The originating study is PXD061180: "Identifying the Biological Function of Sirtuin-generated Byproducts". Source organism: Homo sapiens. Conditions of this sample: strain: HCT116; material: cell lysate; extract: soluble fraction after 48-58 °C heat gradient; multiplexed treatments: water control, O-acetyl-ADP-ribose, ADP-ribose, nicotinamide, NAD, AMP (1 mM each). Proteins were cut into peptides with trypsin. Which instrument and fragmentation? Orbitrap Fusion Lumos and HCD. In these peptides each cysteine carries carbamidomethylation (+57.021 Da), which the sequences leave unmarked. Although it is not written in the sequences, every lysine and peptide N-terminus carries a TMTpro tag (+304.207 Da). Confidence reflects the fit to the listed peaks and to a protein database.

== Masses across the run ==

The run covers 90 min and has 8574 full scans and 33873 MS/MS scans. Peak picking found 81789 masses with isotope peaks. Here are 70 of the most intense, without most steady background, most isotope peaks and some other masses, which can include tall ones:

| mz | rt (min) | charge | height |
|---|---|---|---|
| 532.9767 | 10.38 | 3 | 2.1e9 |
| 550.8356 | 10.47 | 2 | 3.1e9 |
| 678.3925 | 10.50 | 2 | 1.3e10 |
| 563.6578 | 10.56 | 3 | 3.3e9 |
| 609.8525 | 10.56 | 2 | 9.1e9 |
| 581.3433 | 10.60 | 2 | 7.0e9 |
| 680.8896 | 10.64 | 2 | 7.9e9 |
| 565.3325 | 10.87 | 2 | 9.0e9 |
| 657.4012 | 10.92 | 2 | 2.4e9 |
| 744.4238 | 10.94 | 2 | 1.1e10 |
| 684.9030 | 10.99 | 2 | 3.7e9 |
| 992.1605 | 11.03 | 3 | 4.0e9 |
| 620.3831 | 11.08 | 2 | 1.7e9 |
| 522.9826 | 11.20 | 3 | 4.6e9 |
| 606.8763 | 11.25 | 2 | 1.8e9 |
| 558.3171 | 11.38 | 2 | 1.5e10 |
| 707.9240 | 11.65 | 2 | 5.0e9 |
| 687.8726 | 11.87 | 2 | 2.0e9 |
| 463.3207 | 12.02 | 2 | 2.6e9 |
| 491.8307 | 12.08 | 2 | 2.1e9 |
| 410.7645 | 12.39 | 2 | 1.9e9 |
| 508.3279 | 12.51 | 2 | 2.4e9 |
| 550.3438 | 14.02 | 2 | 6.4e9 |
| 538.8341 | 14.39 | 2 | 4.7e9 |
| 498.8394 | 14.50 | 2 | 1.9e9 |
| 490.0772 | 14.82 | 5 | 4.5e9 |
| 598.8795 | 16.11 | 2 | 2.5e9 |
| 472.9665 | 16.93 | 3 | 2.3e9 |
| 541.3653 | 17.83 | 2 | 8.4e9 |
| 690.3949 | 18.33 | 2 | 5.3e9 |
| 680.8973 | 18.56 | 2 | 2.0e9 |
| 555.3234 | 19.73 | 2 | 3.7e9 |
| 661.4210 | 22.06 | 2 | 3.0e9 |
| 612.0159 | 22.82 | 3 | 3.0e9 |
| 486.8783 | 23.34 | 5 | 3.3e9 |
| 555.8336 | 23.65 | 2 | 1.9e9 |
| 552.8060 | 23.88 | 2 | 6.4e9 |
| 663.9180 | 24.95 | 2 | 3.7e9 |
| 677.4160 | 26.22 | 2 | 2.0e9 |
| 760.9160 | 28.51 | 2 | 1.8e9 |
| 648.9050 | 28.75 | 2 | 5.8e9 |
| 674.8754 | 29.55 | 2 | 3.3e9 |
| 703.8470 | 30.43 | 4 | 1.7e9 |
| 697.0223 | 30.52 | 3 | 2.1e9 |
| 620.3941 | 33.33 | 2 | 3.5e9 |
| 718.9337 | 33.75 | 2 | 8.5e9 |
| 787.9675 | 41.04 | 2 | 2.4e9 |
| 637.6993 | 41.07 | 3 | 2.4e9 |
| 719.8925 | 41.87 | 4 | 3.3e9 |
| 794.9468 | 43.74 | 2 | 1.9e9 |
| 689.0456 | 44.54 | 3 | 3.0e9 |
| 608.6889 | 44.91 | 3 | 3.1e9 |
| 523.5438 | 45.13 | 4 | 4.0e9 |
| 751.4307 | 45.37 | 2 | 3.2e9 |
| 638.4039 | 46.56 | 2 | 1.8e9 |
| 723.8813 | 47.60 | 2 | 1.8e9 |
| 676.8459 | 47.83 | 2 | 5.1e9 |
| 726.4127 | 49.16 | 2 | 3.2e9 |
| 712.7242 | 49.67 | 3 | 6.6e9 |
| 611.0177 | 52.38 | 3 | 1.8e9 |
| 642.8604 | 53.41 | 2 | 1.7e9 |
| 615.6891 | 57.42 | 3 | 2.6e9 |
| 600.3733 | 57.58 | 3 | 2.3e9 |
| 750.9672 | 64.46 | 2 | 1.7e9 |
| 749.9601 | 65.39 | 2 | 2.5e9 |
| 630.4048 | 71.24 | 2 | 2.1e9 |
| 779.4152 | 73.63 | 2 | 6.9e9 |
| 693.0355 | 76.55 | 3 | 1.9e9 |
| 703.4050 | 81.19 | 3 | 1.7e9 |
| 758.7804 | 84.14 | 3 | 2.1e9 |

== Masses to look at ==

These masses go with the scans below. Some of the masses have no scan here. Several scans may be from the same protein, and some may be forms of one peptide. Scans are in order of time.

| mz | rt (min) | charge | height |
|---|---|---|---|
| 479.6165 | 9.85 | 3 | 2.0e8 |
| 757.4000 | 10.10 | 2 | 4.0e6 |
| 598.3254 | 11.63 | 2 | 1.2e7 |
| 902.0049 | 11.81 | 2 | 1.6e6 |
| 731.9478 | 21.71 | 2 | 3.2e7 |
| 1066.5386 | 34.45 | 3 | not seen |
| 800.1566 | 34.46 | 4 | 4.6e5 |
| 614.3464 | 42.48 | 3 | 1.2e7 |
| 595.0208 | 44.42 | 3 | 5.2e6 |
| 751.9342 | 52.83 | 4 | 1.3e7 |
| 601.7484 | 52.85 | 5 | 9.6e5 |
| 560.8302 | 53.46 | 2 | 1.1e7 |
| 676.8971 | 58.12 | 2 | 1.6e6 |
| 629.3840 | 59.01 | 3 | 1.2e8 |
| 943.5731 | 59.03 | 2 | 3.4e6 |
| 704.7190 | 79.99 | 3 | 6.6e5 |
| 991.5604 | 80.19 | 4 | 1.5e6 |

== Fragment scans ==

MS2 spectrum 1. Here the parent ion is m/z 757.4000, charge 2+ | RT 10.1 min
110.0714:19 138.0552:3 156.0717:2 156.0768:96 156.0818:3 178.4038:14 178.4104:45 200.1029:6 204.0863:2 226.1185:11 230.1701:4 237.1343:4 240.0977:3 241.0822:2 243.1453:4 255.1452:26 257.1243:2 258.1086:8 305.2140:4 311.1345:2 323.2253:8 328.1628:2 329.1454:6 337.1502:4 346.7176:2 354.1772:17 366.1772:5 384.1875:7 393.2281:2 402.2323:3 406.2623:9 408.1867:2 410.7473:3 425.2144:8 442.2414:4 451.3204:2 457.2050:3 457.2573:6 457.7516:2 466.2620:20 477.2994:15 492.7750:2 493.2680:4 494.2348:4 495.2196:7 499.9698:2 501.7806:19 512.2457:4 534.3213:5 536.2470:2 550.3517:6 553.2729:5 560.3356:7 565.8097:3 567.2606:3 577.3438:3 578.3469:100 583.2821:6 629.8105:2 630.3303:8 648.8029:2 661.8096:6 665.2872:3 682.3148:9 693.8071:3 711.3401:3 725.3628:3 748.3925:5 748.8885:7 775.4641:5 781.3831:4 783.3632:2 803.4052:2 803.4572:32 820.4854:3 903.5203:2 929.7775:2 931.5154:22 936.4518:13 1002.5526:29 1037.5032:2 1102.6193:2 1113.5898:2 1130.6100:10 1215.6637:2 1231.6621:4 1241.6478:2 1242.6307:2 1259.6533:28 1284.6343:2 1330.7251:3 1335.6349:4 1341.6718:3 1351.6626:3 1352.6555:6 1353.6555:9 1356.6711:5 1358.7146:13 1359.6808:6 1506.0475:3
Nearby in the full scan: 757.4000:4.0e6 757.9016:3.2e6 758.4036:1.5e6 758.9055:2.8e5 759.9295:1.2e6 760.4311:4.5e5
Top candidate: TATPQQAQEVH, probability 99%
Peak identities: 578.3469 [b3]; 156.0768 [y1]; 803.4572 [b5]; 1002.5526 [b7]; 1259.6533 [b9]; 255.1452 [y2]; 931.5154 [b6]; 110.0714 [imm(H)]; 354.1772 [int PQQ]; 477.2994 [b2]; 1358.7146 [b10]; 936.4518 [y8]; 226.1185 [int PQ]; 1130.6100 [b8]; 682.3148 [int PQQAQE]; 406.2623 [b1]; 258.1086 [int QE]; 425.2144 [int PQQA]; 560.3356 [b3-H2O]; 495.2196 [y4-NH3]; 384.1875 [y3]; 748.8885 [precursor-NH3 2+]; 550.3517 [a3]; 200.1029 [int QA]; 583.2821 [y5]; 329.1454 [int AQE]; 366.1772 [y3-H2O]; 775.4641 [a5]; 553.2729 [int PQQAQ]; 748.3925 [precursor-H2O 2+]; 305.2140 [tag ion]; 494.2348 [y4-H2O]; 237.1343 [y2-H2O]; 1231.6621 [a9]; 512.2457 [y4]; 711.3401 [y6]; 1330.7251 [a10]; 240.0977 [int QE-H2O]; 457.2050 [int QAQE]; 1102.6193 [a8]; 311.1345 [int AQE-H2O]; 1037.5032 [y9]; 903.5203 [a6]; 1113.5898 [b8-NH3]; 328.1628 [int QQA]; 257.1243 [int QQ]; 1242.6307 [b9-NH3]; 1241.6478 [b9-H2O]

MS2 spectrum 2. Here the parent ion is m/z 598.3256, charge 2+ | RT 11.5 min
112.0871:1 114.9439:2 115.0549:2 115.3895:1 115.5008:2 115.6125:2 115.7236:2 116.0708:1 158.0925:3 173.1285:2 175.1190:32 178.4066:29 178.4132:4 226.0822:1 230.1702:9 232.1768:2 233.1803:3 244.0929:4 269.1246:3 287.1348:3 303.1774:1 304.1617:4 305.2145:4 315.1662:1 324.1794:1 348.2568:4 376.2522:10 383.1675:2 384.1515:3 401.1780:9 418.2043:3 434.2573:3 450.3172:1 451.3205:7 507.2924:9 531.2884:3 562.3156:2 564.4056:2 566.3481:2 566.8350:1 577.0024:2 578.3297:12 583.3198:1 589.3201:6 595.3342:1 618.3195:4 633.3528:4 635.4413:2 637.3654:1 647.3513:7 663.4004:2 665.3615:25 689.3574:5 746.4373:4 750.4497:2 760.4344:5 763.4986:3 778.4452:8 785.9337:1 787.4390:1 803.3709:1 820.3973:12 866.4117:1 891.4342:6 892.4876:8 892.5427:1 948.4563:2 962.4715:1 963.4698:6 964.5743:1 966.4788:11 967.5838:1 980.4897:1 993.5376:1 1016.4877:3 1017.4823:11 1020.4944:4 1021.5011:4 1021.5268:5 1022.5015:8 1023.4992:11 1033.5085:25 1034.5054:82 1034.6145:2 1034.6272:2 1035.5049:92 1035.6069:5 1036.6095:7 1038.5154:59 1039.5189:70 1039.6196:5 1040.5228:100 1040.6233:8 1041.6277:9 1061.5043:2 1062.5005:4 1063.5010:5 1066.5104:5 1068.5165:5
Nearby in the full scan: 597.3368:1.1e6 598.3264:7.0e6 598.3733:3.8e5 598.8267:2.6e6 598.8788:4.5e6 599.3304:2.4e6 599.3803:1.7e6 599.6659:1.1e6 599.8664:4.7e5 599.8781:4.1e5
Top candidate: AMASINER, probability 90%
Peak identities: 175.1190 [y1]; 665.3615 [b4]; 578.3297 [b3]; 820.3973 [y7]; 376.2522 [b1]; 507.2924 [b2]; 401.1780 [y3-NH3]; 892.4876 [b6]; 778.4452 [b5]; 647.3513 [b4-H2O]; 589.3201 [precursor-H2O 2+]; 689.3574 [y6]; 1021.5268 [b7]; 760.4344 [b5-H2O]; 305.2145 [tag ion]; 348.2568 [a1]; 618.3195 [y5]; 304.1617 [y2]; 158.0925 [y1-NH3]; 287.1348 [y2-NH3]; 418.2043 [y3]; 531.2884 [y4]; 750.4497 [a5]; 803.3709 [y7-NH3]; 637.3654 [a4]; 112.0871 [imm(R-NH3)]; 993.5376 [a7]; 315.1662 [int SIN]

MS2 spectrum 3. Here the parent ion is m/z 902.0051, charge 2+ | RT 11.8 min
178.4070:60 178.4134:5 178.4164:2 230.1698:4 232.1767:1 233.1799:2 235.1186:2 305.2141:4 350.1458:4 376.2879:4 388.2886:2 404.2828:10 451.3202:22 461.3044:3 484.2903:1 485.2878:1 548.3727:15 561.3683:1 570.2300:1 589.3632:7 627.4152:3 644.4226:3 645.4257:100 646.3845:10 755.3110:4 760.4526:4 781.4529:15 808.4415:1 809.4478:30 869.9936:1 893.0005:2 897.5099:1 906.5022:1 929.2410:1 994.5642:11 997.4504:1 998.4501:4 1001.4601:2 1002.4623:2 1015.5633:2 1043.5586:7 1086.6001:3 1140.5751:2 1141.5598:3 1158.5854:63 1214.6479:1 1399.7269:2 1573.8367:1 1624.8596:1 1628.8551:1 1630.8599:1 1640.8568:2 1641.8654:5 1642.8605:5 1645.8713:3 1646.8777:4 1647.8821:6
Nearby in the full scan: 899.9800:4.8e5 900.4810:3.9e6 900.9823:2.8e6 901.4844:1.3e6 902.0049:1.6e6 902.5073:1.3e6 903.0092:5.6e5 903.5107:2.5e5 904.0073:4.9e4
Top candidate: VGQGYPHDPPK, probability 99%
Peak identities: 645.4257 [y3]; 1158.5854 [b8]; 809.4478 [b5]; 451.3202 [y1]; 781.4529 [a5]; 548.3727 [y2]; 994.5642 [y6]; 404.2828 [b1]; 646.3845 [b4]; 1043.5586 [b7]; 589.3632 [b3]; 305.2141 [tag ion]; 350.1458 [int PHD]; 760.4526 [y4]; 376.2879 [a1]; 627.4152 [y3-H2O]; 461.3044 [b2]; 1141.5598 [b8-NH3]; 1015.5633 [a7]; 1399.7269 [y10]; 893.0005 [precursor-H2O 2+]; 1140.5751 [b8-H2O]; 235.1186 [int PH]; 897.5099 [y5]; 1214.6479 [y8]; 561.3683 [a3]; 906.5022 [b6]

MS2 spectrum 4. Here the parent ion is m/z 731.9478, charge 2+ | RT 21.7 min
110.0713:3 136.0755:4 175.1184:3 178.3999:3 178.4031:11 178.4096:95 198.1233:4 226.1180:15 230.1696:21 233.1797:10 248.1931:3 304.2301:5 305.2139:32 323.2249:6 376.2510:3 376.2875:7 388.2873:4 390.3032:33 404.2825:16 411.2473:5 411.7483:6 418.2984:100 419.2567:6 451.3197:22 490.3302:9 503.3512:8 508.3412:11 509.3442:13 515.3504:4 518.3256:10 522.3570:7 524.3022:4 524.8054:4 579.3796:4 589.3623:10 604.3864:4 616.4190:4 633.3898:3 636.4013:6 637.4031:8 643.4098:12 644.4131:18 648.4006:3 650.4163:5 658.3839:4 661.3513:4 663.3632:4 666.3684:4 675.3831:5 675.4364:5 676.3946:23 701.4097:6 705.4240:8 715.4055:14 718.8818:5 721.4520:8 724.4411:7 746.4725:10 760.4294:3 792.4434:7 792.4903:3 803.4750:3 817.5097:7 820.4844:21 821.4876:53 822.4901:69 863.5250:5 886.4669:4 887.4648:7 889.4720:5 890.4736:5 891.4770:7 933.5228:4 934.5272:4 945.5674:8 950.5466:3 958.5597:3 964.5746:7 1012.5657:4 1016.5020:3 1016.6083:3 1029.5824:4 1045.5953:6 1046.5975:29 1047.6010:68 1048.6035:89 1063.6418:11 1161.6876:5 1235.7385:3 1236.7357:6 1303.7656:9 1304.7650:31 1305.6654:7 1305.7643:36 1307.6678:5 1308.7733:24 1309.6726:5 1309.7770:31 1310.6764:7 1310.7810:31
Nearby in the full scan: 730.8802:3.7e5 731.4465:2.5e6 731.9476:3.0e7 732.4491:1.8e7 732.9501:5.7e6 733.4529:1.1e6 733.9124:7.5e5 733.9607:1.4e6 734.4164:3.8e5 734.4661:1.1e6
Top candidate: LPQPSGAGK, probability 99%
Peak identities: 418.2984 [b1]; 390.3032 [a1]; 305.2139 [tag ion]; 451.3197 [y1]; 820.4844 [y6]; 643.4098 [b3]; 508.3412 [y2]; 490.3302 [y2-H2O]; 705.4240 [y5-H2O]; 636.4013 [y4]; 1045.5953 [y8]; 1012.5657 [b8]; 579.3796 [y3]; 515.3504 [b2]

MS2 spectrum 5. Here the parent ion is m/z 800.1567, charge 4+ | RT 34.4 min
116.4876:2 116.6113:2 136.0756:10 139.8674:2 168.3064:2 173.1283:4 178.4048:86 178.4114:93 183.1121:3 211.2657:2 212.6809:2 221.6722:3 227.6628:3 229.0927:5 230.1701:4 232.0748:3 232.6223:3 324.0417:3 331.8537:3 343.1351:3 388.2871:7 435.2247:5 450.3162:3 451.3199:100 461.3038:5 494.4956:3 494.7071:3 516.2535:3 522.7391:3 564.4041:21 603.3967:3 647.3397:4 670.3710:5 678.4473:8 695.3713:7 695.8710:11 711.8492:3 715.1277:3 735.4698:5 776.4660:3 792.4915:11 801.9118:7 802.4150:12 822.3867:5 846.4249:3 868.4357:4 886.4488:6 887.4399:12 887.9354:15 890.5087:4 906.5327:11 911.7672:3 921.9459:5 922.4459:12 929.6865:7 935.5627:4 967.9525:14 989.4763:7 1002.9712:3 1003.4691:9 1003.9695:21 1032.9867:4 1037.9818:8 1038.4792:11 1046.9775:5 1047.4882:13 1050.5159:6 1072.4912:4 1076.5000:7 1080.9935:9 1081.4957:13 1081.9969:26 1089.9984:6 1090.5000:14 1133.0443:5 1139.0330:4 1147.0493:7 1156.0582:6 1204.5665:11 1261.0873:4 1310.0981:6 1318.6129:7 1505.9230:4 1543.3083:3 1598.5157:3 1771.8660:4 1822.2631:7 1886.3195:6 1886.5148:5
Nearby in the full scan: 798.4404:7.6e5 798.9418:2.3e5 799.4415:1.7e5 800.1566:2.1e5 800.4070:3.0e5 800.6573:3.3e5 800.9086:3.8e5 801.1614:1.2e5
Top candidate: TYTESYIARPDGDCASSLNGGNIK, probability 99%
Peak identities: 451.3199 [y1]; 1081.9969 [b17-NH3 2+ 13C]; 564.4041 [y2]; 887.9354 [b13 2+ 13C]; 1090.5000 [b17 2+ 13C]; 1081.4957 [b17-NH3 2+]; 887.4399 [b13 2+]; 792.4915 [y5]; 906.5327 [y6]; 136.0756 [imm(Y)]; 1080.9935 [b17-H2O 2+]; 678.4473 [y3]; 695.3713 [b9 2+]; 886.4488 [b5]; 1089.9984 [b17 2+]; 670.3710 [b3]; 735.4698 [y4]; 229.0927 [int NGG]; 435.2247 [int SYIA]; 868.4357 [b5-H2O]; 343.1351 [int NGGN]; 1002.9712 [b15 2+]

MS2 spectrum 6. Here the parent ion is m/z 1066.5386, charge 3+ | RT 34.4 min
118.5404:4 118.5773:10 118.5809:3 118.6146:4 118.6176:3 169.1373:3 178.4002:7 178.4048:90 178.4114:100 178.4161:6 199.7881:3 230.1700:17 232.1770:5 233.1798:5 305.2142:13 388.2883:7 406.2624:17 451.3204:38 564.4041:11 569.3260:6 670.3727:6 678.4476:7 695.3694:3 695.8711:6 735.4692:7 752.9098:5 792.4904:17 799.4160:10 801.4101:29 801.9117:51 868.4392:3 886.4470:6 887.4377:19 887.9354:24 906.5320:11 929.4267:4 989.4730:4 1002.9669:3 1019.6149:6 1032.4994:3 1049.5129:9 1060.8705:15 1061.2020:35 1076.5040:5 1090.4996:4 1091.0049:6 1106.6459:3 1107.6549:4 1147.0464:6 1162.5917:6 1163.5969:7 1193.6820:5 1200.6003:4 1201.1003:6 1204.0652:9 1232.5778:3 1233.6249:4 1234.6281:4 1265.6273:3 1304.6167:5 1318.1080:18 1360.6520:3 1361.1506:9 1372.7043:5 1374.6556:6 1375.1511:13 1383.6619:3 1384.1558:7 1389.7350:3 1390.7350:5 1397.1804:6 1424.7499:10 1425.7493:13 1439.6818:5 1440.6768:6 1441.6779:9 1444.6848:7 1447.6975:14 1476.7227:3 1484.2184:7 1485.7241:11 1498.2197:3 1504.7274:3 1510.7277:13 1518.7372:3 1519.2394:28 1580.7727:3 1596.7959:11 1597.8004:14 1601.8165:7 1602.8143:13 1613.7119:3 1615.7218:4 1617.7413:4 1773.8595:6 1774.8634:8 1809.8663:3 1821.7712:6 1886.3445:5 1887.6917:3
Same neutral mass as scan 5, at another charge and at about the same time. Shared peaks include that scan's b13 2+, b15 2+, y1, y2, y3, y4, y5 and y6.
Top candidate: TYTESYIARPDGDCASSLNGGNIK, probability 99%
Peak identities: 801.9117 [b11 2+ 13C]; 451.3204 [y1]; 1061.2020 [precursor-NH3 3+ 13C]; 801.4101 [b11 2+]; 887.9354 [b13 2+ 13C]; 887.4377 [b13 2+]; 792.4904 [y5]; 406.2624 [b1]; 1060.8705 [precursor-NH3 3+]; 1597.8004 [y13 13C]; 1602.8143 [b11 13C]; 1425.7493 [y11 13C]; 305.2142 [tag ion]; 564.4041 [y2]; 906.5320 [y6]; 1596.7959 [y13]; 1424.7499 [y11]; 799.4160 [b4]; 1049.5129 [b6]; 1774.8634 [b13 13C]; 1601.8165 [b11]; 678.4476 [y3]; 735.4692 [y4]; 1163.5969 [b7 13C]; 1773.8595 [b13]; 670.3727 [b3]; 569.3260 [b2]; 886.4470 [b5]; 1019.6149 [y7]; 1162.5917 [b7]; 1193.6820 [y9]; 1372.7043 [b9-NH3]; 1390.7350 [b9 13C]; 1234.6281 [b8 13C]; 1107.6549 [y8 13C]; 1233.6249 [b8]; 695.3694 [b9 2+]; 1106.6459 [y8]; 1389.7350 [b9]; 1002.9669 [b15 2+]; 868.4392 [b5-H2O]

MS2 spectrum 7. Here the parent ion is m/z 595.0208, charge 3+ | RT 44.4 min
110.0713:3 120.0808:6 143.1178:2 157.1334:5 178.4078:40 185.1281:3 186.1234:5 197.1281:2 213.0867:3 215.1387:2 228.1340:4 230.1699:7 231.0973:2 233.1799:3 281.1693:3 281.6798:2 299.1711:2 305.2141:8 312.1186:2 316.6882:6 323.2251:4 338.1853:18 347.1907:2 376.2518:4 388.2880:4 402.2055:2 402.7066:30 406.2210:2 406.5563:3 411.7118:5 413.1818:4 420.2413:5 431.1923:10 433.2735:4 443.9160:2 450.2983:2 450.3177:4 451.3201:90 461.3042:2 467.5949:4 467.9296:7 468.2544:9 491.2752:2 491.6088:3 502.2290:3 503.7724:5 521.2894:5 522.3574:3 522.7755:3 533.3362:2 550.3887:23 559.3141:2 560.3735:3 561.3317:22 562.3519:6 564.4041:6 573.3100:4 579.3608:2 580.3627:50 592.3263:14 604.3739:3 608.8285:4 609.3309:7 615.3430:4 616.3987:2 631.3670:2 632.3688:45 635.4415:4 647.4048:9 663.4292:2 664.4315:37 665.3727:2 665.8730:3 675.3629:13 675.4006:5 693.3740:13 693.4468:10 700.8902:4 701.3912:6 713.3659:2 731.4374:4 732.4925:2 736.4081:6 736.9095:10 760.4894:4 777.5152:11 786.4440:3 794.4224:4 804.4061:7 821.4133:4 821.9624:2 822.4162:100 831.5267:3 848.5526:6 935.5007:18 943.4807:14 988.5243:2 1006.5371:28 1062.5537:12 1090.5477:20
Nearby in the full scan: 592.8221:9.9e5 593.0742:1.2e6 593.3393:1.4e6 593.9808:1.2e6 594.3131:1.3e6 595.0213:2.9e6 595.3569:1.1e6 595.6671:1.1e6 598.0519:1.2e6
Top candidate: DTATEIAINVK, probability 99%
Peak identities: 822.4162 [b5]; 451.3201 [y1]; 664.4315 [y3]; 1006.5371 [b7]; 550.3887 [y2]; 935.5007 [b6]; 592.3263 [b3]; 675.3629 [b4-H2O]; 693.3740 [b4]; 777.5152 [y4]; 647.4048 [y3-NH3]; 305.2141 [tag ion]; 804.4061 [b5-H2O]; 848.5526 [y5]; 521.2894 [b2]; 420.2413 [b1]; 157.1334 [int IA-CO]; 760.4894 [y4-NH3]; 794.4224 [a5]; 228.1340 [int IN]; 185.1281 [int IA]; 213.0867 [int TE-H2O]; 831.5267 [y5-NH3]; 299.1711 [int AIN]; 231.0973 [int TE]; 988.5243 [b7-H2O]

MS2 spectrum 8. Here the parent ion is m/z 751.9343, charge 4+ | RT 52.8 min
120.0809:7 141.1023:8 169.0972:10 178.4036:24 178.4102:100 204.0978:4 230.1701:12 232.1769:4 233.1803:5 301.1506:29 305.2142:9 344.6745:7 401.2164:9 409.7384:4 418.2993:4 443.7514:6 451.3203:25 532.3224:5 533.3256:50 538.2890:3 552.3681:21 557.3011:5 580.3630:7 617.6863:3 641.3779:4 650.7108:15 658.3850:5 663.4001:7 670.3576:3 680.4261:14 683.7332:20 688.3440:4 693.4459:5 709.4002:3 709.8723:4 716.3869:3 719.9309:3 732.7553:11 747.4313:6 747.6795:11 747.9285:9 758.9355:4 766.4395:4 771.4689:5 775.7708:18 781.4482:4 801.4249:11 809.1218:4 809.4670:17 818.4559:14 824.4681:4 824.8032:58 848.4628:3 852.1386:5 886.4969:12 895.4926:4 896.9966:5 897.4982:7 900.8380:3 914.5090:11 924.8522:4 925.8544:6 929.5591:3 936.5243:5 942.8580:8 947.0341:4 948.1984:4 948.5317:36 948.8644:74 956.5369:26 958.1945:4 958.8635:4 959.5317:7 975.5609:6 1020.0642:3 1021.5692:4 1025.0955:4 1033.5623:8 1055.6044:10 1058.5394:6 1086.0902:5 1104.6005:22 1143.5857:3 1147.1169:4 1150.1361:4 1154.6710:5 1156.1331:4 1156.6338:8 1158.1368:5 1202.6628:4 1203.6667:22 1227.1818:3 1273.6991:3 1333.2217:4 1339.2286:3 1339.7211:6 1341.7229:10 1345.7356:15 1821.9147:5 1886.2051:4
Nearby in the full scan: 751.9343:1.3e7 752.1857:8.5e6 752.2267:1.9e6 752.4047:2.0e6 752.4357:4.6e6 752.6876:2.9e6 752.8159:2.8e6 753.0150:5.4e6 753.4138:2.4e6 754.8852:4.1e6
Top candidate: LDEREAGITEKVVFEQTK, probability 99%
Peak identities: 824.8032 [y16 3+]; 533.3256 [b2]; 956.5369 [y5]; 451.3203 [y1]; 552.3681 [y2]; 683.7332 [b13 3+]; 775.7708 [b15 3+]; 809.4670 [y4]; 650.7108 [b12 3+]; 680.4261 [y3]; 732.7553 [b14 3+]; 747.6795 [precursor-NH3 4+]; 1055.6044 [y6]; 305.2142 [tag ion]; 747.9285 [precursor-NH3 4+ 13C]; 120.0809 [imm(F)]; 663.4001 [y3-NH3]; 747.4313 [precursor-H2O 4+]; 975.5609 [b12 2+]; 1058.5394 [b7-NH3]; 852.1386 [b17 3+]; 1154.6710 [y7]; 1025.0955 [b13 2+]; 409.7384 [b4 2+]; 418.2993 [b1]; 709.8723 [b10 2+]; 538.2890 [b7 2+]; 617.6863 [b11 3+]; 1227.1818 [b16 2+]

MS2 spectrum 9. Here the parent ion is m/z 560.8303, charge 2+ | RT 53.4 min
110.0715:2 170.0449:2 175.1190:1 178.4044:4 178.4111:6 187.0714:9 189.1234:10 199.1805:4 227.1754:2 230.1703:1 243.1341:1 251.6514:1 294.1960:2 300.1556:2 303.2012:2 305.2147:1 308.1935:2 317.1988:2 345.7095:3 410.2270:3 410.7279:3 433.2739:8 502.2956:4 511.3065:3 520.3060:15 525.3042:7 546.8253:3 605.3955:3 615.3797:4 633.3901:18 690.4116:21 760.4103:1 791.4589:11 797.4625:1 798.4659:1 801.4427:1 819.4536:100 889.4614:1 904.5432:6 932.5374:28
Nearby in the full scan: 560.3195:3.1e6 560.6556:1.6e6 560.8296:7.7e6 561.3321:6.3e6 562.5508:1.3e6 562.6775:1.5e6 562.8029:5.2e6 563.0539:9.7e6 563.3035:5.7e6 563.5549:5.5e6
Top candidate: QSLGELIG, probability 99%
Peak identities: 819.4536 [b5]; 932.5374 [b6]; 690.4116 [b4]; 633.3901 [b3]; 520.3060 [b2]; 791.4589 [a5]; 189.1234 [y2]; 187.0714 [int GE]; 433.2739 [b1]; 904.5432 [a6]; 199.1805 [int LI-CO]; 502.2956 [b2-H2O]; 615.3797 [b3-H2O]; 605.3955 [a3]; 300.1556 [int LGE]; 227.1754 [int LI]; 305.2147 [tag ion]; 243.1341 [int EL]; 801.4427 [b5-H2O]

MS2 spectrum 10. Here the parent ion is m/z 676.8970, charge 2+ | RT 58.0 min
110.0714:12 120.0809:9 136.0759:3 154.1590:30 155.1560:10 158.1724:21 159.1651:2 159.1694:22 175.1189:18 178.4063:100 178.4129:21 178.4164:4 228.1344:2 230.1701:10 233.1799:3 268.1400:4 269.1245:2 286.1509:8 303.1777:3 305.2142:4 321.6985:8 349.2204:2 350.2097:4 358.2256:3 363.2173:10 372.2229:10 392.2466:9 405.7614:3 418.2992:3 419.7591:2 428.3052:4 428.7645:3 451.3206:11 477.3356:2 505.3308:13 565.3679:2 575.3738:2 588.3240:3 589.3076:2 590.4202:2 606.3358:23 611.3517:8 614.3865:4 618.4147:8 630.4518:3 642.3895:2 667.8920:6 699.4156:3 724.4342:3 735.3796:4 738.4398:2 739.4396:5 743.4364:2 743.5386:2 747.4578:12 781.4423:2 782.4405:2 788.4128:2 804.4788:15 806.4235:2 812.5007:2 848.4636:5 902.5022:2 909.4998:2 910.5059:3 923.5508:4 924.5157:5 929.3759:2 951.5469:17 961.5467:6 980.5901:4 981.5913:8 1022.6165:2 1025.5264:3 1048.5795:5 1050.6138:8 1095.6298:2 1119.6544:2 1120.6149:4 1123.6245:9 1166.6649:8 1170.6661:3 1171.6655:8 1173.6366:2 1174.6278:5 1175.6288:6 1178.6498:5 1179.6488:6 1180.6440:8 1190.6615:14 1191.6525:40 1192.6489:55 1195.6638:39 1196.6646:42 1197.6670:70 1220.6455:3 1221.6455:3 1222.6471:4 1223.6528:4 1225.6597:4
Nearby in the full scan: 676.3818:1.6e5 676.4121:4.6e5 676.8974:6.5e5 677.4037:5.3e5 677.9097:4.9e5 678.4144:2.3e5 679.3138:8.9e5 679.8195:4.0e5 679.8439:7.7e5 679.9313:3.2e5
Top candidate: SLLEGFVQR, probability 99%
Peak identities: 606.3358 [y5]; 175.1189 [y1]; 951.5469 [b6]; 804.4788 [b5]; 505.3308 [b2]; 747.4578 [b4]; 120.0809 [imm(F)]; 392.2466 [b1]; 618.4147 [b3]; 1050.6138 [b7]; 286.1509 [y2-NH3]; 961.5467 [y8]; 667.8920 [precursor-H2O 2+]; 848.4636 [y7]; 923.5508 [a6]; 735.3796 [y6]; 305.2142 [tag ion]; 303.1777 [y2]; 477.3356 [a2]; 589.3076 [y5-NH3]; 590.4202 [a3]; 1022.6165 [a7]

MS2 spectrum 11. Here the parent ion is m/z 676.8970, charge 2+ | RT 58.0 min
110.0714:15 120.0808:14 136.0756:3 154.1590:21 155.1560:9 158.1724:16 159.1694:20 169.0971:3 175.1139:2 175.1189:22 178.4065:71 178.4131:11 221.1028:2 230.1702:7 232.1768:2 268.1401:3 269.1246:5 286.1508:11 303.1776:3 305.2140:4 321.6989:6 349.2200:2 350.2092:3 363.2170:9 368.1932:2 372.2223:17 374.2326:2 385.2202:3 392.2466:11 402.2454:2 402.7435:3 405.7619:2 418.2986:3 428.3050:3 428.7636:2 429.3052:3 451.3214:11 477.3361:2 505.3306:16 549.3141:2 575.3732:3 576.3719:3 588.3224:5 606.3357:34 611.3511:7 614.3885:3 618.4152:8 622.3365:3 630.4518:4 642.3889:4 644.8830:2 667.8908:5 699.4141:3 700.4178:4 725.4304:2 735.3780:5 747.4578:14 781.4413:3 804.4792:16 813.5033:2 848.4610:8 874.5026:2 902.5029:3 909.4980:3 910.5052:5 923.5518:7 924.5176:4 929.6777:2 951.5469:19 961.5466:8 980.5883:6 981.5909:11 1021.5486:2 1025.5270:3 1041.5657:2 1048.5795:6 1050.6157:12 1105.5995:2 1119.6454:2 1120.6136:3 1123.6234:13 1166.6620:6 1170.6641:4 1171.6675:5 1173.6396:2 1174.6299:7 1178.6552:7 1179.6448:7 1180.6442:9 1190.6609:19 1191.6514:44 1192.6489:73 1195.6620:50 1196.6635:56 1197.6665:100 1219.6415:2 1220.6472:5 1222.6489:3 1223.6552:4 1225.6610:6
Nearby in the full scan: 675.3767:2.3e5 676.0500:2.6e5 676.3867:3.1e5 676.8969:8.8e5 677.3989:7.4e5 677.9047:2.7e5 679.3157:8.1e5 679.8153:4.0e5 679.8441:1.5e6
The same precursor as scan 10 and at about the same time. Recurring here: that scan's b6, b7, y1, y2, y5, y6, y7 and y8.
Top candidate: SLLEGFVQR, probability 99%
Peak identities: 606.3357 [y5]; 175.1189 [y1]; 951.5469 [b6]; 804.4792 [b5]; 505.3306 [b2]; 120.0808 [imm(F)]; 747.4578 [b4]; 1050.6157 [b7]; 392.2466 [b1]; 286.1508 [y2-NH3]; 961.5466 [y8]; 618.4152 [b3]; 848.4610 [y7]; 923.5518 [a6]; 735.3780 [y6]; 667.8908 [precursor-H2O 2+]; 305.2140 [tag ion]; 303.1776 [y2]; 385.2202 [y3-NH3]; 477.3361 [a2]; 549.3141 [y4]; 402.2454 [y3]; 368.1932 [y6 2+]

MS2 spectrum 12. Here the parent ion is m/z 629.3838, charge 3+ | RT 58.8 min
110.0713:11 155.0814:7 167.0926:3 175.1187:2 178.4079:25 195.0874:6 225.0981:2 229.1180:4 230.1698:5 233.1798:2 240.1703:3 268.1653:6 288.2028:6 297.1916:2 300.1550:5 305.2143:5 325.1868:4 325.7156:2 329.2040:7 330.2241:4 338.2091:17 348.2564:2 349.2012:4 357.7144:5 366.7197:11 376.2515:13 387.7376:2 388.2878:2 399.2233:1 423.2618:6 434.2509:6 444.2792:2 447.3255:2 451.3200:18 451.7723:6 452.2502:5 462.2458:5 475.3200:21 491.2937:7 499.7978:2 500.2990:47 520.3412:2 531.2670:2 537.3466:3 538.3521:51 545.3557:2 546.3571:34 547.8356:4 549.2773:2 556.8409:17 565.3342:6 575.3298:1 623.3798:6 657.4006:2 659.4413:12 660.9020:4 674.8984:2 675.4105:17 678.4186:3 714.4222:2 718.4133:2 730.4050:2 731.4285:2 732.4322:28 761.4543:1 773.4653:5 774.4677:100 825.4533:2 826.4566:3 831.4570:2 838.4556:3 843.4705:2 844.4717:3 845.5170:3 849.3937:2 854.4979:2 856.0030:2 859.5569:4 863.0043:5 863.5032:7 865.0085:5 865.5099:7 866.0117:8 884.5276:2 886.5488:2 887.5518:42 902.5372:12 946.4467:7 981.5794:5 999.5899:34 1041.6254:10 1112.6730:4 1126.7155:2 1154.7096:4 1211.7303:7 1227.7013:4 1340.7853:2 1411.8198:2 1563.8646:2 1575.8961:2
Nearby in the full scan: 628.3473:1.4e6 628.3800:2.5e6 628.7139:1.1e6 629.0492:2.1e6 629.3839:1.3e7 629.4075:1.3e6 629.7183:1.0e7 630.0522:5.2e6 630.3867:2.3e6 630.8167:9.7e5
Top candidate: AVAIDLPGLGHSK, probability 99%
Peak identities: 774.4677 [b5]; 538.3521 [y2]; 500.2990 [y7 2+]; 887.5518 [b6]; 546.3571 [b3]; 999.5899 [y7]; 732.4322 [y4]; 475.3200 [b2]; 451.3200 [y1]; 556.8409 [y8 2+]; 338.2091 [y3 2+]; 675.4105 [y3]; 376.2515 [b1]; 659.4413 [b4]; 902.5372 [y6]; 110.0713 [imm(H)]; 366.7197 [y4 2+]; 1041.6254 [b8]; 491.2937 [y7-H2O 2+]; 155.0814 [int PG]; 1211.7303 [b10]; 329.2040 [y3-H2O 2+]; 623.3798 [precursor-H2O 3+]; 423.2618 [y5 2+]; 268.1653 [int LPG]; 451.7723 [y6 2+]; 195.0874 [int GH]; 357.7144 [y4-H2O 2+]; 462.2458 [int PGLGH]; 981.5794 [y7-H2O]; 305.2143 [tag ion]; 300.1550 [int AID]; 859.5569 [a6]; 1227.7013 [y9]; 325.1868 [int PGLG]; 229.1180 [int ID]; 1154.7096 [b9]; 1112.6730 [y8]; 547.8356 [y8-H2O 2+]; 167.0926 [int GH-CO]; 845.5170 [y5]; 348.2564 [a1]; 520.3412 [y2-H2O]; 1411.8198 [y11]; 718.4133 [b12 2+]; 657.4006 [y3-H2O]; 1126.7155 [a9]; 714.4222 [y4-H2O]; 674.8984 [b11 2+]; 225.0981 [int HS]; 1340.7853 [y10]; 549.2773 [int PGLGHS]; 884.5276 [y6-H2O]; 447.3255 [a2]; 399.2233 [int VAID]

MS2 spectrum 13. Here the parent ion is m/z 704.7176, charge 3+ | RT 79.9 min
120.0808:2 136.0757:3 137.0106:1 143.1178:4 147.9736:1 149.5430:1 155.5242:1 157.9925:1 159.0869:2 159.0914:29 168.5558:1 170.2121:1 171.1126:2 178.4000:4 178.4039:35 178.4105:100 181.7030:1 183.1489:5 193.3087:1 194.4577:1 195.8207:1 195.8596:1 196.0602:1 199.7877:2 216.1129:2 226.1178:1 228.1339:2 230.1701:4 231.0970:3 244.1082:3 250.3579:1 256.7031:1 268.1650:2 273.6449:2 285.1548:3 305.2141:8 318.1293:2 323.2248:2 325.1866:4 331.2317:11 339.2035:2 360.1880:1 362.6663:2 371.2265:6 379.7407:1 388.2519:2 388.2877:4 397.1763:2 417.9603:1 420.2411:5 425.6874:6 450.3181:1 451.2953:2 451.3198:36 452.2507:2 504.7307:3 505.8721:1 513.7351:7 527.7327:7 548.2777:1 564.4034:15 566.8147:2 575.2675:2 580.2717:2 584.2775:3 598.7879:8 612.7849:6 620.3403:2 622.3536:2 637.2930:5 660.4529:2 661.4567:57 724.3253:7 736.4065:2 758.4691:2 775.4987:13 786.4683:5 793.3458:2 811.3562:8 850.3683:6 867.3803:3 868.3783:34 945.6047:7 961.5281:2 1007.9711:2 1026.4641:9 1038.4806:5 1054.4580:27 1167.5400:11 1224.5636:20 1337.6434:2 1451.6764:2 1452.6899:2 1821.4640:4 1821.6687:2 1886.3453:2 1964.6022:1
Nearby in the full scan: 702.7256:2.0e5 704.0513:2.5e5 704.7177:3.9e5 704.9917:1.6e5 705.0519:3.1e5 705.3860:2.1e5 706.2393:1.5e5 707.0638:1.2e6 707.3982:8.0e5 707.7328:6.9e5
Top candidate: DCGSSGWLGLNPLK, probability 99%
Peak identities: 661.4567 [y3]; 451.3198 [y1]; 868.3783 [b6]; 159.0914 [imm(W)]; 1054.4580 [b7]; 1224.5636 [b9]; 564.4034 [y2]; 775.4987 [y4]; 331.2317 [y3 2+]; 1167.5400 [b8]; 1026.4641 [a7]; 305.2141 [tag ion]; 811.3562 [b5]; 724.3253 [b4]; 945.6047 [y6]; 850.3683 [b6-H2O]; 420.2411 [b1]; 637.2930 [b3]; 325.1866 [int LNP]; 143.1178 [int LG-CO]; 244.1082 [int GW]; 285.1548 [int GLN]; 228.1339 [int LN]; 171.1126 [int LG]; 1337.6434 [b10]; 758.4691 [y4-NH3]; 580.2717 [b2]; 388.2519 [y4 2+]; 793.3458 [b5-H2O]; 216.1129 [int GW-CO]; 379.7407 [y4-NH3 2+]

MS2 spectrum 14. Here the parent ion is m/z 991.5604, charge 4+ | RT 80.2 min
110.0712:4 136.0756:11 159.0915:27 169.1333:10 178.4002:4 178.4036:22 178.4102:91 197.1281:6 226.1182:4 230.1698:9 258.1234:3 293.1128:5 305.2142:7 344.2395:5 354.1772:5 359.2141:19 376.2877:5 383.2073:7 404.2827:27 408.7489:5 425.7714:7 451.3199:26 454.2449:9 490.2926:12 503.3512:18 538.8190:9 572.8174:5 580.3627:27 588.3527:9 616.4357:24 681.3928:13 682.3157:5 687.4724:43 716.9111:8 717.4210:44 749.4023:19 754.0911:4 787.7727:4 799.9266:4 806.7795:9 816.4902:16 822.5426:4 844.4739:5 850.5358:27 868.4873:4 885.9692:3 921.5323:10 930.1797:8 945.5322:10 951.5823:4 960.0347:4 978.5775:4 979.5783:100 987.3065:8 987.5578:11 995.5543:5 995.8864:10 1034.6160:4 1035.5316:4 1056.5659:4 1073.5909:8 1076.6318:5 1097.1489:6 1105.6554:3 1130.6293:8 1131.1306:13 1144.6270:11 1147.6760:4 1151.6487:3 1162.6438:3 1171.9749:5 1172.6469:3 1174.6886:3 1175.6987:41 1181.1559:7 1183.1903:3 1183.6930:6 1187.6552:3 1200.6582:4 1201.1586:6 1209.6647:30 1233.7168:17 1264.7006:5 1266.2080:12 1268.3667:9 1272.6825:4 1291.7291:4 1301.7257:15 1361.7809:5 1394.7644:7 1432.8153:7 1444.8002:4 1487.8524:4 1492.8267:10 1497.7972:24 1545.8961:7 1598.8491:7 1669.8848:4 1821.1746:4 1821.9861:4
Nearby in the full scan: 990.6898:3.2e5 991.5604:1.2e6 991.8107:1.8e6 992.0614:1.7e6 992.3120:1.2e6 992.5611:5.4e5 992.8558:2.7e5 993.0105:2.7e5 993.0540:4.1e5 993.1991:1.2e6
Top candidate: VVLAYEPVWAIGTGKTATPQQAQEVHEK, probability 99%
Peak identities: 979.5783 [b6]; 717.4210 [y3]; 687.4724 [b4]; 1175.6987 [b8]; 1209.6647 [y17 2+]; 404.2827 [b1]; 850.5358 [b5]; 580.3627 [y2]; 159.0915 [imm(W)]; 451.3199 [y1]; 616.4357 [b3]; 1497.7972 [y10]; 359.2141 [y3 2+]; 749.4023 [y10 2+]; 503.3512 [b2]; 1233.7168 [b18 2+]; 816.4902 [y4]; 1301.7257 [y19 2+]; 1131.1306 [y15 2+ 13C]; 1266.2080 [y18 2+]; 136.0756 [imm(Y)]; 987.5578 [precursor-NH3 4+ 13C]; 1144.6270 [y7]; 995.8864 [y22 3+ 13C]; 945.5322 [y5]; 169.1333 [int PV-CO]; 1492.8267 [y22 2+]; 454.2449 [int PVWA]; 806.7795 [y17 3+]; 987.3065 [precursor-NH3 4+]; 1073.5909 [y6]; 1130.6293 [y15 2+]; 930.1797 [y20 3+]; 1432.8153 [b10]; 1545.8961 [b11]; 383.2073 [int PVW]; 1394.7644 [y20 2+]; 1598.8491 [y11]; 305.2142 [tag ion]; 1181.1559 [y16 2+]; 197.1281 [int PV]; 1183.6930 [b17 2+ 13C]; 1097.1489 [b15 2+]; 1201.1586 [y17-NH3 2+]; 408.7489 [y4 2+]; 844.4739 [y18 3+]; 572.8174 [y7 2+]; 682.3157 [int PQQAQE]; 293.1128 [int YE]; 1076.6318 [b7]; 376.2877 [a1]; 1361.7809 [b9]; 354.1772 [int PQQ]; 995.5543 [y22 3+]; 787.7727 [y16 3+]; 754.0911 [y15 3+]; 951.5823 [a6]; 1147.6760 [b16 2+]; 1669.8848 [y12]; 822.5426 [a5]; 799.9266 [y11 2+]; 1200.6582 [y17-H2O 2+]; 110.0712 [imm(H)]; 226.1182 [int PQ]; 1272.6825 [y8]; 1056.5659 [y6-NH3]; 885.9692 [y13 2+]; 1172.6469 [y16-NH3 2+]; 258.1234 [int WA]; 1183.1903 [b17 2+]; 1174.6886 [b17-NH3 2+]

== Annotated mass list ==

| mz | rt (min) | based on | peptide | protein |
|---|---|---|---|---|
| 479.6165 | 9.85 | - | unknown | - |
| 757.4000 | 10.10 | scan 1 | TATPQQAQEVH | TPI1 |
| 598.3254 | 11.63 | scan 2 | AMASINER | - |
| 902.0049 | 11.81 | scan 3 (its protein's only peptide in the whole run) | VGQGYPHDPPK | UBE2M (rests on one peptide) |
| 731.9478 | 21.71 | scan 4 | LPQPSGAGK | ZC2HC1A |
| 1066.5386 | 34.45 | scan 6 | TYTESYIARPDGDCASSLNGGNIK | ZC2HC1A |
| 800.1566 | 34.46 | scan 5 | TYTESYIARPDGDCASSLNGGNIK | ZC2HC1A |
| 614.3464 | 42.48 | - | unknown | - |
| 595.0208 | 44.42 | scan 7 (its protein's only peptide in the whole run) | DTATEIAINVK | DGKH (rests on one peptide) |
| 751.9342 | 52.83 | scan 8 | LDEREAGITEKVVFEQTK | TPI1 |
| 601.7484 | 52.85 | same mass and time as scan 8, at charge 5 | LDEREAGITEKVVFEQTK | TPI1 |
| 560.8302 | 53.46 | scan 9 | QSLGELIG | TPI1 |
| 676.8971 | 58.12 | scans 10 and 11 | SLLEGFVQR | RAD54L2 |
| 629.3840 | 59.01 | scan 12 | AVAIDLPGLGHSK | ABHD14B |
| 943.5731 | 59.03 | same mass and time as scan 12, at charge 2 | AVAIDLPGLGHSK | ABHD14B |
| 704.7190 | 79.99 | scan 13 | DCGSSGWLGLNPLK | RAD54L2 |
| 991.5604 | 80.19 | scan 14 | VVLAYEPVWAIGTGKTATPQQAQEVHEK | TPI1 |

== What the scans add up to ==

- Scans 1, 8, 9 and 14: 4 peptides of Triosephosphate isomerase (TPI1, P60174). These scans cover residues 20-27, 132-149 and 161-188 of its 249 residues.
- Scans 4, 5 and 6: 2 peptides of Zinc finger C2HC domain-containing protein 1A (ZC2HC1A, Q96GY0). These scans cover residues 190-198 and 263-286 of its 325 residues.
- Scans 10, 11 and 13: 2 peptides of Helicase ARIP4 (RAD54L2, Q9Y4B4). These scans cover residues 553-561 and 600-613 of its 1467 residues.